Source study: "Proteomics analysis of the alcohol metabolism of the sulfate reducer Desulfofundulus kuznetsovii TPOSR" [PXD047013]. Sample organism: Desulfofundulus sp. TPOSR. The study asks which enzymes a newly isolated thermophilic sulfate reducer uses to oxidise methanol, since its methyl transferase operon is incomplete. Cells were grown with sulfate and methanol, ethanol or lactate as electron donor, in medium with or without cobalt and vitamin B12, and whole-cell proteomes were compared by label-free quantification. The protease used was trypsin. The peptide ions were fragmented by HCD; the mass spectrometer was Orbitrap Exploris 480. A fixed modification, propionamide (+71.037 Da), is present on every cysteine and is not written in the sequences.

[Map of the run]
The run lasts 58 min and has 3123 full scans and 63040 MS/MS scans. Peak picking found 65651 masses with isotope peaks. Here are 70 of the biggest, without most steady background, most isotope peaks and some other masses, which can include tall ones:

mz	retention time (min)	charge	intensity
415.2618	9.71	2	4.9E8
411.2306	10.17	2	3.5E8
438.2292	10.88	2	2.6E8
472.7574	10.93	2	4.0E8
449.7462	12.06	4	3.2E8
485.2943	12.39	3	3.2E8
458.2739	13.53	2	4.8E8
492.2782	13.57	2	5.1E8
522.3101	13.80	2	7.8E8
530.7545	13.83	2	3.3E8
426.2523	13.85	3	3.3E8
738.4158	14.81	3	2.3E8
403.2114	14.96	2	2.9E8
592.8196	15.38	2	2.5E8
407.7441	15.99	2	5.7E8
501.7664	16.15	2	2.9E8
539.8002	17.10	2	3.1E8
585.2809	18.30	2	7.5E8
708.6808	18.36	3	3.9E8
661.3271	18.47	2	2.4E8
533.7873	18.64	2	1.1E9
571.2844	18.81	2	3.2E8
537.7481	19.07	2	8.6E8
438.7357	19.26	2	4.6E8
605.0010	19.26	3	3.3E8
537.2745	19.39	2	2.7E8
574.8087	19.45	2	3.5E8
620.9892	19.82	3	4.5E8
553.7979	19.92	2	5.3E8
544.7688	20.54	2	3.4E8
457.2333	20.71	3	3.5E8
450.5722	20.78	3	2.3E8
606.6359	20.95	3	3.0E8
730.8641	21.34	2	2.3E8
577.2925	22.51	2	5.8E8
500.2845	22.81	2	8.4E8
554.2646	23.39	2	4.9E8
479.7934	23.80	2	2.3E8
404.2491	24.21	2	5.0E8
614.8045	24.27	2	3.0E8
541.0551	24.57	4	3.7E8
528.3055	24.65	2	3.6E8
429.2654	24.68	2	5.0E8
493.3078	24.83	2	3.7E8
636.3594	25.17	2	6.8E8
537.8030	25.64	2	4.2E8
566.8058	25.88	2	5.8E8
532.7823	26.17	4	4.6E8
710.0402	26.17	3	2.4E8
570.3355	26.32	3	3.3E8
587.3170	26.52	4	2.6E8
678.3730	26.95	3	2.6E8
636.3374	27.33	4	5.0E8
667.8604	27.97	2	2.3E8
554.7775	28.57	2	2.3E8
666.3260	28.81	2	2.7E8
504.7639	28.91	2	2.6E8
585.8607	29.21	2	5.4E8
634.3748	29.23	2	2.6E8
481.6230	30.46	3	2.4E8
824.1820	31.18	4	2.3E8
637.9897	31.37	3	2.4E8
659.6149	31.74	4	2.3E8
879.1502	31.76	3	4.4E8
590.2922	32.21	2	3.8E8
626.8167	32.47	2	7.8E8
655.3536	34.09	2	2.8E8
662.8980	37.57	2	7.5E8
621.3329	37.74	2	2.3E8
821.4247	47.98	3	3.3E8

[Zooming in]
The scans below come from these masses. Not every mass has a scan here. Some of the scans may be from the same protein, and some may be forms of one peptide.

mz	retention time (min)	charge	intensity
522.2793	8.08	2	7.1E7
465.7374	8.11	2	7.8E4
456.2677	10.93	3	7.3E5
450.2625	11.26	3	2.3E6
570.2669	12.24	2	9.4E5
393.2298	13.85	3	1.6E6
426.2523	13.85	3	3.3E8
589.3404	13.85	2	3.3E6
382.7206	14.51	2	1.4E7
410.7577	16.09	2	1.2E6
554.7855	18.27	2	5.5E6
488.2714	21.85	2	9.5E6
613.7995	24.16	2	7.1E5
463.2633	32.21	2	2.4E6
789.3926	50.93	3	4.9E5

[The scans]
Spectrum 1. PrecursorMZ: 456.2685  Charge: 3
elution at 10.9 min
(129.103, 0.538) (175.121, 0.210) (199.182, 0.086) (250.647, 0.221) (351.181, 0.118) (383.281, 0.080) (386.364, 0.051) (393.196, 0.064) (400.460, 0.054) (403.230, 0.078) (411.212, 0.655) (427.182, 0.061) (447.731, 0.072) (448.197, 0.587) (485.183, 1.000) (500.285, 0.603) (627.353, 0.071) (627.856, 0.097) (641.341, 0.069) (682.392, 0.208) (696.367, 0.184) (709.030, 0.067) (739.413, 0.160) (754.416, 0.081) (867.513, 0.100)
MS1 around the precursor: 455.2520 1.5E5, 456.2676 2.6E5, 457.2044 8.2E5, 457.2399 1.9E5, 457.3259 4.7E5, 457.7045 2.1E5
Ranked matches:
  ILRPSDGKPVER, 0.99
Protein: Quinone-modifying oxidoreductase subunit QmoA (SAMN02745219_03059, A0A1M6L541, Desulfofundulus thermosubterraneus)
Annotated peaks:
175.121: y1+
199.182: a2+
250.647: y4++
383.281: b3+
403.230: y3+
500.285: y4+
627.353: y11++
627.856: y11++ isotope
682.392: b6+
739.413: b7+
867.513: b8+

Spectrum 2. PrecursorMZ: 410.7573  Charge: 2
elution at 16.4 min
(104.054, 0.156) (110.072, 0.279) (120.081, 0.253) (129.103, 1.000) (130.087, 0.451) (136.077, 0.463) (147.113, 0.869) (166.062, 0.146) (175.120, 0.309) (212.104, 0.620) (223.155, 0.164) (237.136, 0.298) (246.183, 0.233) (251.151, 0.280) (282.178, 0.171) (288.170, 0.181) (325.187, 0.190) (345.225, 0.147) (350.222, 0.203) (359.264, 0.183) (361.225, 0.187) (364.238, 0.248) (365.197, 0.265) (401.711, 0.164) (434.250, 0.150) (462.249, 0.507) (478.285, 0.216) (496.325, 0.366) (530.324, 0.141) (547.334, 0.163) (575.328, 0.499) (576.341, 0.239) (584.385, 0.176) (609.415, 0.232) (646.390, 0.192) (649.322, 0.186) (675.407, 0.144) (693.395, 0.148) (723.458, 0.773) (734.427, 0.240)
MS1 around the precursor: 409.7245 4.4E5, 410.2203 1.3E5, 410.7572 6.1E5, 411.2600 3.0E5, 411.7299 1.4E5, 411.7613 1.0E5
Ranked matches:
  PNIHLVK, 0.99
Protein: Quinone-modifying oxidoreductase subunit QmoA (SAMN02745219_03059, A0A1M6L541, Desulfofundulus thermosubterraneus)
Annotated peaks:
110.072: immonium H
129.103: y1-H2O+
130.087: y1-NH3+
147.113: y1+
212.104: b2+
223.155: internal IH-CO
246.183: y2+
251.151: internal IH
288.170: b5++
325.187: b3+
350.222: internal HLV
359.264: y3+
364.238: internal IHL
365.197: internal NIH
434.250: a4+
462.249: b4+
496.325: y4+
547.334: a5+
575.328: b5+
609.415: y5+
723.458: y6+

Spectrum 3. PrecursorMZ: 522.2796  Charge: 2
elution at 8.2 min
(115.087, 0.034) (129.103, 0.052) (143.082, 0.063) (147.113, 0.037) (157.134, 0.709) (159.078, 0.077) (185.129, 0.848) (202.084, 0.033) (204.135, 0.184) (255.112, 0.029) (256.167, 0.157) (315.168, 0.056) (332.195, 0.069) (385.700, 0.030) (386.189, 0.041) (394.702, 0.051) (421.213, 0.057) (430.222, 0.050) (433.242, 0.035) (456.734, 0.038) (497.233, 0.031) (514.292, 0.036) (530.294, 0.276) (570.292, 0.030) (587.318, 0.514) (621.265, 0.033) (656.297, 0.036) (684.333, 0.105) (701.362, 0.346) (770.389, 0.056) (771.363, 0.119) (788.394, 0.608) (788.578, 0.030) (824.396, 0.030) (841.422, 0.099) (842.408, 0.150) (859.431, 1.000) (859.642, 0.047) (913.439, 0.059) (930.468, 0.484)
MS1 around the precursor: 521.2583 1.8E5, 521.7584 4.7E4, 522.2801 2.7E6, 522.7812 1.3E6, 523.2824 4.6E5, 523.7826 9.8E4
Ranked matches:
  LAASNGPTQGK, 0.99
Protein: Quinone-modifying oxidoreductase subunit QmoA (SAMN02745219_03059, A0A1M6L541, Desulfofundulus thermosubterraneus)
Annotated peaks:
115.087: internal AA-CO
129.103: y1-H2O+
143.082: internal AA
147.113: y1+
157.134: a2+
159.078: internal AS
185.129: b2+
202.084: internal SN
204.135: y2+
256.167: b3+
315.168: y3-NH3+
332.195: y3+
386.189: y8-NH3++
394.702: y8++
421.213: y9-H2O++
430.222: y9++
433.242: y4+
456.734: y10-H2O++
497.233: b6-NH3+
530.294: y5+
570.292: y6-NH3+
587.318: y6+
684.333: y7-NH3+
701.362: y7+
770.389: y8-H2O+
771.363: y8-NH3+
788.394: y8+
841.422: y9-H2O+
842.408: y9-NH3+
859.431: y9+
913.439: y10-NH3+
930.468: y10+

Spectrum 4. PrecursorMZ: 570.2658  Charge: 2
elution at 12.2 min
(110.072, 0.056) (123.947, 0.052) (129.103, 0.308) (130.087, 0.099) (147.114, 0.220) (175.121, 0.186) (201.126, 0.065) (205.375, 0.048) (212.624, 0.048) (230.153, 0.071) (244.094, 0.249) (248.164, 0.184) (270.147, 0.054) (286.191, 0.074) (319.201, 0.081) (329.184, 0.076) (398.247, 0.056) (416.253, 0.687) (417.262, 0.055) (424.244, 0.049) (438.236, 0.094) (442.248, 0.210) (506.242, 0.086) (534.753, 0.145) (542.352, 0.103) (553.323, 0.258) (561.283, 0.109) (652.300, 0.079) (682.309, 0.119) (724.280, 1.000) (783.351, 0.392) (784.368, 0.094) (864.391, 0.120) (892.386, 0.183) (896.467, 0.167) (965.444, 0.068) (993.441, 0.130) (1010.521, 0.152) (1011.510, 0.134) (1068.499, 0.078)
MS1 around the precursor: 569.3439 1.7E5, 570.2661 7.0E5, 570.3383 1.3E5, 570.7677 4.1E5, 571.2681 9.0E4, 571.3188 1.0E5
Ranked matches:
  AGDITEDPATK and a sodium ion in place of a proton (+21.982 Da), position not fixed by the fragments, 0.90
Protein: Quinone-modifying oxidoreductase subunit QmoA (SAMN02745219_03059, A0A1M6L541, Desulfofundulus thermosubterraneus)
Annotated peaks:
129.103: y1-H2O+
130.087: y1-NH3+
147.114: y1+
230.153: y2-H2O+
244.094: b3+
248.164: y2+
270.147: internal PAT
319.201: y3+
398.247: y4-H2O+
416.253: y4+
506.242: y9++
534.753: y10++
682.309: y6+
724.280: b7+
783.351: y7+
892.386: b9+
993.441: y9-H2O+
1068.499: y10+

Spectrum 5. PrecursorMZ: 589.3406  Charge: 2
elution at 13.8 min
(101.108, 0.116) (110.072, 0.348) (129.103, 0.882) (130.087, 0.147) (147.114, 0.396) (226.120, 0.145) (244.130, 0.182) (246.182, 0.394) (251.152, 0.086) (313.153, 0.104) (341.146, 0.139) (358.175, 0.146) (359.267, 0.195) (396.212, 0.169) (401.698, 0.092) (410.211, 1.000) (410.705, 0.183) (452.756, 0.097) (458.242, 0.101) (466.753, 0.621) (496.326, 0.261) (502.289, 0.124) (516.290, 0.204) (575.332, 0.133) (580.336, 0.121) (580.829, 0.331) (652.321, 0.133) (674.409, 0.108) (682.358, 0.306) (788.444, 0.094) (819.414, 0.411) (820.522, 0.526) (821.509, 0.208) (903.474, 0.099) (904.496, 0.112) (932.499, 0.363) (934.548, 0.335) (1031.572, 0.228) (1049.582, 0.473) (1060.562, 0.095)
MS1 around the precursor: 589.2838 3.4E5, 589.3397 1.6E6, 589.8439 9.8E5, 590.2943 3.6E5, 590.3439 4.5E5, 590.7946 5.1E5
Compared with scan 2, this peptide measures about 357.17 Da heavier. The peaks in common include scan 2's y1+, y2+, y3+ and y4+. Moved by the same mass, divided by the ion's charge: scan 2's b3+ to 682.358 (b6+ here), b4+ to 819.414 (b7+ here), b5+ to 932.499 (b8+ here), b5++ to 466.753 (b8++ here).
Ranked matches:
  KDNPNIHLVK, 0.99
Protein: Quinone-modifying oxidoreductase subunit QmoA (SAMN02745219_03059, A0A1M6L541, Desulfofundulus thermosubterraneus)
Annotated peaks:
101.108: a1+
110.072: immonium H
129.103: y1-H2O+
130.087: y1-NH3+
147.114: y1+
226.120: b2-H2O+
244.130: b2+
246.182: y2+
251.152: internal IH
341.146: b3-NH3+
358.175: b3+
359.267: y3+
401.698: b7-NH3++
410.211: b7++
458.242: b8-NH3++
466.753: b8++
496.326: y4+
516.290: b9++
575.332: internal PNIHL
580.336: parent-H2O++
580.829: parent-NH3++
682.358: b6+
819.414: b7+
932.499: b8+
934.548: y8+
1031.572: b9+
1049.582: y9+

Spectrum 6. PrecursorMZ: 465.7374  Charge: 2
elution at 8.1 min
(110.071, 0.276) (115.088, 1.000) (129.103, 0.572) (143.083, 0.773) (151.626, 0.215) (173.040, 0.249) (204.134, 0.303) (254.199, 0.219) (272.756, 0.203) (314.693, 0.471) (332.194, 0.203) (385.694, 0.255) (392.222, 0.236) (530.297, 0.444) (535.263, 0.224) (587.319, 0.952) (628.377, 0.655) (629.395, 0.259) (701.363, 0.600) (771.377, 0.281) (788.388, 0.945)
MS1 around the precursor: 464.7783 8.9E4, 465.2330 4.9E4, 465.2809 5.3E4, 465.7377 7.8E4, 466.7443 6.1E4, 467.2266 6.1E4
Compared with scan 3, this peptide measures about 113.08 Da lighter. Shared peaks include scan 3's y2+, y3+, y5+, y6+, y7+ and y8+. Moved by the same mass: scan 3's b3+ to 143.083 (b2+ here).
Ranked matches:
  AASNGPTQGK, 0.99
Protein: Quinone-modifying oxidoreductase subunit QmoA (SAMN02745219_03059, A0A1M6L541, Desulfofundulus thermosubterraneus)
Annotated peaks:
115.088: a2+
129.103: y1-H2O+
143.083: b2+
204.134: y2+
332.194: y3+
385.694: y8-H2O++
530.297: y5+
587.319: y6+
701.363: y7+
788.388: y8+

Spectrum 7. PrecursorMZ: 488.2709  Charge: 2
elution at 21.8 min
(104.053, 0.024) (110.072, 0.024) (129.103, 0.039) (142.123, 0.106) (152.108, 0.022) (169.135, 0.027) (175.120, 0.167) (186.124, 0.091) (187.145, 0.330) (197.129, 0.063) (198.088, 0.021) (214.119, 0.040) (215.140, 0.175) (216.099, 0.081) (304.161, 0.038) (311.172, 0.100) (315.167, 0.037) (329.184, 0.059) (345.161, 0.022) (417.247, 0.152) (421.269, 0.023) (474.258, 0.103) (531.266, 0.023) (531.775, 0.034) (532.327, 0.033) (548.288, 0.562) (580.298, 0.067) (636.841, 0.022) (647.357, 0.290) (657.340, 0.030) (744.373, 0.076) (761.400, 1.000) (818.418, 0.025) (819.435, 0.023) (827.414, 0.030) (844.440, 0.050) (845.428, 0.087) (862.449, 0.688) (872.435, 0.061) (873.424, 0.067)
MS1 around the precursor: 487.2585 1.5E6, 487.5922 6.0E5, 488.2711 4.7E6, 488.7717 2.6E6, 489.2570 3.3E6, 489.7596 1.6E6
Ranked matches:
  ITNVMLER, 0.99
Protein: Quinone-modifying oxidoreductase subunit QmoA (SAMN02745219_03059, A0A1M6L541, Desulfofundulus thermosubterraneus)
Annotated peaks:
104.053: immonium M
175.120: y1+
186.124: internal NV-CO
187.145: a2+
197.129: b2-H2O+
198.088: internal TN-H2O
214.119: internal NV
215.140: b2+
216.099: internal TN
304.161: y2+
311.172: b3-H2O+
315.167: internal TNV
329.184: b3+
345.161: internal NVM
417.247: y3+
531.266: y4-NH3+
548.288: y4+
647.357: y5+
744.373: y6-NH3+
761.400: y6+
844.440: y7-H2O+
845.428: y7-NH3+
862.449: y7+

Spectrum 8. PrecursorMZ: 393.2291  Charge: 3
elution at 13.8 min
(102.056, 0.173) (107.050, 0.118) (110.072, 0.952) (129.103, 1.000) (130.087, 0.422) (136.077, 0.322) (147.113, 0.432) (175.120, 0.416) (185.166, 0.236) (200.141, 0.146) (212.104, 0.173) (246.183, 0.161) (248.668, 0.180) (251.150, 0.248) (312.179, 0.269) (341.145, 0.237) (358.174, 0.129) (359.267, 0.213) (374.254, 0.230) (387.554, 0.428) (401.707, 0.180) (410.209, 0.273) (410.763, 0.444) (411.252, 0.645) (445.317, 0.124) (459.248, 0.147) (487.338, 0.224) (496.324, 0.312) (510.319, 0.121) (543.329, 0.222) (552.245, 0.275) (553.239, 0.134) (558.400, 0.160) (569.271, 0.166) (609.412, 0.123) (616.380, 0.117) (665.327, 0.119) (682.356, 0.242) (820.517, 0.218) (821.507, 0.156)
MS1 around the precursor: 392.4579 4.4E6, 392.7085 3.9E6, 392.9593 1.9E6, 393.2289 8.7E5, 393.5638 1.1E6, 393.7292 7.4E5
The same neutral mass as scan 5, at another charge and at about the same time. Recurring here: scan 5's b3+, b6+, b7++, y1+, y2+, y3+ and y4+.
Ranked matches:
  KDNPNIHLVK, 0.99
Protein: Quinone-modifying oxidoreductase subunit QmoA (SAMN02745219_03059, A0A1M6L541, Desulfofundulus thermosubterraneus)
Annotated peaks:
110.072: immonium H
129.103: y1-H2O+
130.087: y1-NH3+
147.113: y1+
212.104: internal NP
246.183: y2+
248.668: y4++
251.150: internal IH
341.145: b3-NH3+
358.174: b3+
359.267: y3+
387.554: parent-NH3+++
410.209: b7++
496.324: y4+
552.245: b5-NH3+
569.271: b5+
609.412: y5+
665.327: b6-NH3+
682.356: b6+
820.517: y7+

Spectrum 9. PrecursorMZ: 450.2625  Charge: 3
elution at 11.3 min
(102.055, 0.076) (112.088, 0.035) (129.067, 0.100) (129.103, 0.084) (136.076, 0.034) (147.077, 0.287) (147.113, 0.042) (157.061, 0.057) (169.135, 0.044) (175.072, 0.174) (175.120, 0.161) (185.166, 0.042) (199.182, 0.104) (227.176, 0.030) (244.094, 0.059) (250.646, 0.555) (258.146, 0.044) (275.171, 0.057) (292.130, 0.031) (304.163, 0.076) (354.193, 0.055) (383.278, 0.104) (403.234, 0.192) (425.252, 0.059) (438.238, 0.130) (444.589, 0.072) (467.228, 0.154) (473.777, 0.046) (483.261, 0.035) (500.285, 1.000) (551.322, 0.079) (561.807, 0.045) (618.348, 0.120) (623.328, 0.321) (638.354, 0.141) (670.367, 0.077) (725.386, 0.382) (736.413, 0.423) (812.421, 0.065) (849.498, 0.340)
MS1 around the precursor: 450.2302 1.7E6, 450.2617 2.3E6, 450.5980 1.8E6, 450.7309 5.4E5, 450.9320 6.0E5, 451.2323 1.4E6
Ranked matches:
  ILRPSD(-h2o)GKPVER, 0.45
  ILRPS(-h2o)DGKPVER, 0.40
  something else, 0.15
Positional isomers that this scan does not fully resolve.
Protein: Quinone-modifying oxidoreductase subunit QmoA (SAMN02745219_03059, A0A1M6L541, Desulfofundulus thermosubterraneus)
Annotated peaks, taking the likeliest candidate:
102.055: immonium E
112.088: immonium R-NH3
175.120: y1+
199.182: a2+
227.176: b2+
250.646: y4++
304.163: y2+
383.278: b3+
403.234: y3+
425.252: b8++
444.589: parent-NH3+++
467.228: internal PSD(-h2o)GK
473.777: b9++
483.261: y4-NH3+
500.285: y4+
561.807: y10++
618.348: y11++
849.498: b8+

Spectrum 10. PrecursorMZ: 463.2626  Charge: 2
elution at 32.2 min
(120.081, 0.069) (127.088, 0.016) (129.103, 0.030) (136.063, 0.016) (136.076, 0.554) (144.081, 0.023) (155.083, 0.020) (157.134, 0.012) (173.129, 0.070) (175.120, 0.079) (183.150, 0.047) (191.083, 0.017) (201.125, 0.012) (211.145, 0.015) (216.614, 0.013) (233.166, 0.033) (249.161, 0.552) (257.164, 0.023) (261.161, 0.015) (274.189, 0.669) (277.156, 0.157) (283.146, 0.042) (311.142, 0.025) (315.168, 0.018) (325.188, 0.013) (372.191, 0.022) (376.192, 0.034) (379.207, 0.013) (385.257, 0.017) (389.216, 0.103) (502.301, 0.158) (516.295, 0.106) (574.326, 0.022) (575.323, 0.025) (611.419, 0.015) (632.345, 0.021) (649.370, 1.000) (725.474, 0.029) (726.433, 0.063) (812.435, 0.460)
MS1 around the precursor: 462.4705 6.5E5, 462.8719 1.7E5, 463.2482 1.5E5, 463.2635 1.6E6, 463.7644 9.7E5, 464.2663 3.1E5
Ranked matches:
  IYFIDVR, 0.99
Protein: Quinone-modifying oxidoreductase subunit QmoA (SAMN02745219_03059, A0A1M6L541, Desulfofundulus thermosubterraneus)
Annotated peaks:
120.081: immonium F
136.076: immonium Y
175.120: y1+
233.166: internal FI-CO
249.161: a2+
257.164: y2-NH3+
261.161: internal FI
274.189: y2+
277.156: b2+
283.146: internal YF-CO
311.142: internal YF
325.188: y5++
372.191: y3-NH3+
389.216: y3+
502.301: y4+
632.345: y5-NH3+
649.370: y5+
812.435: y6+

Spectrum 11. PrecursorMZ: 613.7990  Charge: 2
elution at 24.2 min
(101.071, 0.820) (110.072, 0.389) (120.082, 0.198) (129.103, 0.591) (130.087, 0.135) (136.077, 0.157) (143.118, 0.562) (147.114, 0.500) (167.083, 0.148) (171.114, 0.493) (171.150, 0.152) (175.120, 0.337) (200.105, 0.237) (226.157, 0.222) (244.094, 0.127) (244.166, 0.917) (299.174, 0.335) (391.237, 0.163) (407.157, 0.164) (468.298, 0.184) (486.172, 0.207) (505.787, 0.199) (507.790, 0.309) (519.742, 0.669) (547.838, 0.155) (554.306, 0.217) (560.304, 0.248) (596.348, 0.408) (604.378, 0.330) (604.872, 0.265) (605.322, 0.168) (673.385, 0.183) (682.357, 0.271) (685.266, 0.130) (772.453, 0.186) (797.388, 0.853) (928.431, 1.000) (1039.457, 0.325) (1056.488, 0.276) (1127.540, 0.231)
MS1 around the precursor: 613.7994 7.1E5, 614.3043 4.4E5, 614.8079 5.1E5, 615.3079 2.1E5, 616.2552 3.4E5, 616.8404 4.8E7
Ranked matches:
  VAQMN(deam)QYFPK, 0.95
Protein: Quinone-modifying oxidoreductase subunit QmoA (SAMN02745219_03059, A0A1M6L541, Desulfofundulus thermosubterraneus)
Annotated peaks:
101.071: immonium Q
120.082: immonium F
129.103: y1-H2O+
130.087: y1-NH3+
136.077: immonium Y
143.118: a2+
147.114: y1+
171.114: b2+
200.105: internal AQ
226.157: y2-H2O+
244.094: internal N(deam)Q
244.166: y2+
299.174: b3+
391.237: y3+
407.157: internal N(deam)QY
554.306: y4+
682.357: y5+
797.388: y6+
928.431: y7+
1039.457: y8-NH3+
1056.488: y8+
1127.540: y9+

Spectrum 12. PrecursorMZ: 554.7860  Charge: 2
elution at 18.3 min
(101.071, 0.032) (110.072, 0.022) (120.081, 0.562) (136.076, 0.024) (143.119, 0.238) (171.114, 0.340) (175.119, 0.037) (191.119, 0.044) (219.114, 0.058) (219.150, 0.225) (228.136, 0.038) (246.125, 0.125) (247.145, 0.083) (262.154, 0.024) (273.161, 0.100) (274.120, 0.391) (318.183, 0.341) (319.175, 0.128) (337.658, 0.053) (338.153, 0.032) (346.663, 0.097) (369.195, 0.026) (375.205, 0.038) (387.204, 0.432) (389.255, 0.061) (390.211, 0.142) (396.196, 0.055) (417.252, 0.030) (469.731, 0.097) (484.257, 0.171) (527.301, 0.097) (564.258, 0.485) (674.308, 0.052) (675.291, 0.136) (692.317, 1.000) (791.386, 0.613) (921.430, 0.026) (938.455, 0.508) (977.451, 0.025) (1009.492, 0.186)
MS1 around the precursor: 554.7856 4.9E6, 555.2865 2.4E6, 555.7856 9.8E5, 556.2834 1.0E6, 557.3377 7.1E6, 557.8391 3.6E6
Ranked matches:
  VAFVQCAGSR, 0.99
Protein: Quinone-modifying oxidoreductase subunit QmoA (SAMN02745219_03059, A0A1M6L541, Desulfofundulus thermosubterraneus)
Annotated peaks:
101.071: immonium Q
120.081: immonium F
143.119: a2+
171.114: b2+
175.119: y1+
191.119: internal AF-CO
219.114: internal AF
219.150: internal FV-CO
228.136: internal VQ
247.145: internal FV
262.154: y2+
274.120: y5-NH3++
318.183: b3+
319.175: y3+
337.658: y6-H2O++
338.153: y6-NH3++
346.663: y6++
375.205: internal FVQ
389.255: a4+
390.211: y4+
396.196: y7++
417.252: b4+
469.731: y8++
527.301: b5-H2O+
564.258: y5+
674.308: y6-H2O+
675.291: y6-NH3+
692.317: y6+
791.386: y7+
921.430: y8-NH3+
938.455: y8+
1009.492: y9+

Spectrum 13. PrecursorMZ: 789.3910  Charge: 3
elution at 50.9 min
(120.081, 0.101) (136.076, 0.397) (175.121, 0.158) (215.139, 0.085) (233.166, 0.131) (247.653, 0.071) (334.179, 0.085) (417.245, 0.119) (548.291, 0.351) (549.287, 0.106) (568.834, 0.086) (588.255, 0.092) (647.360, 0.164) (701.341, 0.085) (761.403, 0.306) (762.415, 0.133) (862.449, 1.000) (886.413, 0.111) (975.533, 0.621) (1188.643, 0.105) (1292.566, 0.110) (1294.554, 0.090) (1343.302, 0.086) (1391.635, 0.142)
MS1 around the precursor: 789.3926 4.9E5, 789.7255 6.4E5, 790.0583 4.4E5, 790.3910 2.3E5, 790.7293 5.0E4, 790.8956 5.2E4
Relative to scan 7, this peptide measures about 1390.62 Da heavier. The peaks in common include scan 7's y1+, y3+, y4+, y5+, y6+ and y7+.
Ranked matches:
  IGYYGFGQYENVITNVMLER, 0.99
Protein: Quinone-modifying oxidoreductase subunit QmoA (SAMN02745219_03059, A0A1M6L541, Desulfofundulus thermosubterraneus)
Annotated peaks:
120.081: immonium F
136.076: immonium Y
175.121: y1+
215.139: internal IT
334.179: b3+
417.245: y3+
548.291: y4+
647.360: y5+
701.341: b6+
761.403: y6+
862.449: y7+
886.413: b8+
975.533: y8+
1188.643: y10+
1292.566: b11+
1391.635: b12+

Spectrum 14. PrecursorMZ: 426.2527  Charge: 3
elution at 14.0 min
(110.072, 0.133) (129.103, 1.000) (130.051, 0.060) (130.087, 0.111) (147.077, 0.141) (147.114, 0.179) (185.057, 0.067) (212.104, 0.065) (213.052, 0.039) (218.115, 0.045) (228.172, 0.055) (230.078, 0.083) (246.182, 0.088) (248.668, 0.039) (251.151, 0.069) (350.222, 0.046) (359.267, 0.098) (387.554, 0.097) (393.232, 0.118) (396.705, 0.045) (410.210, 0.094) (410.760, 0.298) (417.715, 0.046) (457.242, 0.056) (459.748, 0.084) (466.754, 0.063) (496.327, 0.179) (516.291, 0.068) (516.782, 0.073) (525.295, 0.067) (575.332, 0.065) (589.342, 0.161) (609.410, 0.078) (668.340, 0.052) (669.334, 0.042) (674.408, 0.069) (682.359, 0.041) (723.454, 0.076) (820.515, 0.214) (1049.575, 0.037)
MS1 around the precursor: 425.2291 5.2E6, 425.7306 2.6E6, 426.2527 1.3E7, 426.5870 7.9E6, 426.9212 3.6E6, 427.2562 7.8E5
Against scan 5, this peptide measures about 99.07 Da heavier. The two peak together, so the shorter may have broken off the longer in the ion source. The peaks in common include scan 5's y1+, y2+, y3+, y4+ and y9+. Shifted by that mass, divided by the ion's charge: scan 5's b3+ to 457.242 (b4+ here), b7++ to 459.748 (b8++ here), b8++ to 516.291 (b9++ here).
Ranked matches:
  VKDNPNIHLVK, 0.99
Protein: Quinone-modifying oxidoreductase subunit QmoA (SAMN02745219_03059, A0A1M6L541, Desulfofundulus thermosubterraneus)
Annotated peaks:
110.072: immonium H
129.103: y1-H2O+
130.087: y1-NH3+
147.114: y1+
212.104: internal NP
228.172: b2+
230.078: internal DN
246.182: y2+
248.668: y4++
251.151: internal IH
350.222: internal HLV
359.267: y3+
393.232: y10+++
410.760: y7++
457.242: b4+
459.748: b8++
496.327: y4+
516.291: b9++
516.782: y9-NH3++
525.295: y9++
575.332: internal PNIHL
589.342: y10++
609.410: y5+
668.340: b6+
723.454: y6+
820.515: y7+
1049.575: y9+

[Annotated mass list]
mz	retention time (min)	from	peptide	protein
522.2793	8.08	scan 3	LAASNGPTQGK	Quinone-modifying oxidoreductase subunit QmoA (A0A1M6L541)
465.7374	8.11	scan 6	AASNGPTQGK	Quinone-modifying oxidoreductase subunit QmoA (A0A1M6L541)
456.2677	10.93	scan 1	ILRPSDGKPVER	Quinone-modifying oxidoreductase subunit QmoA (A0A1M6L541)
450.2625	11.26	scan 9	ILRPSD(-h2o)GKPVER (site uncertain)	Quinone-modifying oxidoreductase subunit QmoA (A0A1M6L541)
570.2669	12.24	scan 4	AGDITEDPATK with a sodium ion in place of a proton (+21.982 Da) (unlocalised)	Quinone-modifying oxidoreductase subunit QmoA (A0A1M6L541)
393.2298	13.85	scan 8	KDNPNIHLVK	Quinone-modifying oxidoreductase subunit QmoA (A0A1M6L541)
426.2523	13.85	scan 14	VKDNPNIHLVK	Quinone-modifying oxidoreductase subunit QmoA (A0A1M6L541)
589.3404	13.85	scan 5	KDNPNIHLVK	Quinone-modifying oxidoreductase subunit QmoA (A0A1M6L541)
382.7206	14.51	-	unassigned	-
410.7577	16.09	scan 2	PNIHLVK	Quinone-modifying oxidoreductase subunit QmoA (A0A1M6L541)
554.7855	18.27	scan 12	VAFVQCAGSR	Quinone-modifying oxidoreductase subunit QmoA (A0A1M6L541)
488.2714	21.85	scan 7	ITNVMLER	Quinone-modifying oxidoreductase subunit QmoA (A0A1M6L541)
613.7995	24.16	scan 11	VAQMN(deam)QYFPK	Quinone-modifying oxidoreductase subunit QmoA (A0A1M6L541)
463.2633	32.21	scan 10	IYFIDVR	Quinone-modifying oxidoreductase subunit QmoA (A0A1M6L541)
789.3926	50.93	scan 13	IGYYGFGQYENVITNVMLER	Quinone-modifying oxidoreductase subunit QmoA (A0A1M6L541)

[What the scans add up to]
- Scans 1, 2, 3, 4, 5, 6, 7, 8, 9, 10, 11, 12, 13 and 14: 12 peptides of Quinone-modifying oxidoreductase subunit QmoA (SAMN02745219_03059, A0A1M6L541, Desulfofundulus thermosubterraneus). These scans cover residues 42-51, 197-249, 283-289, 301-311 and 314-324 of its 413 residues.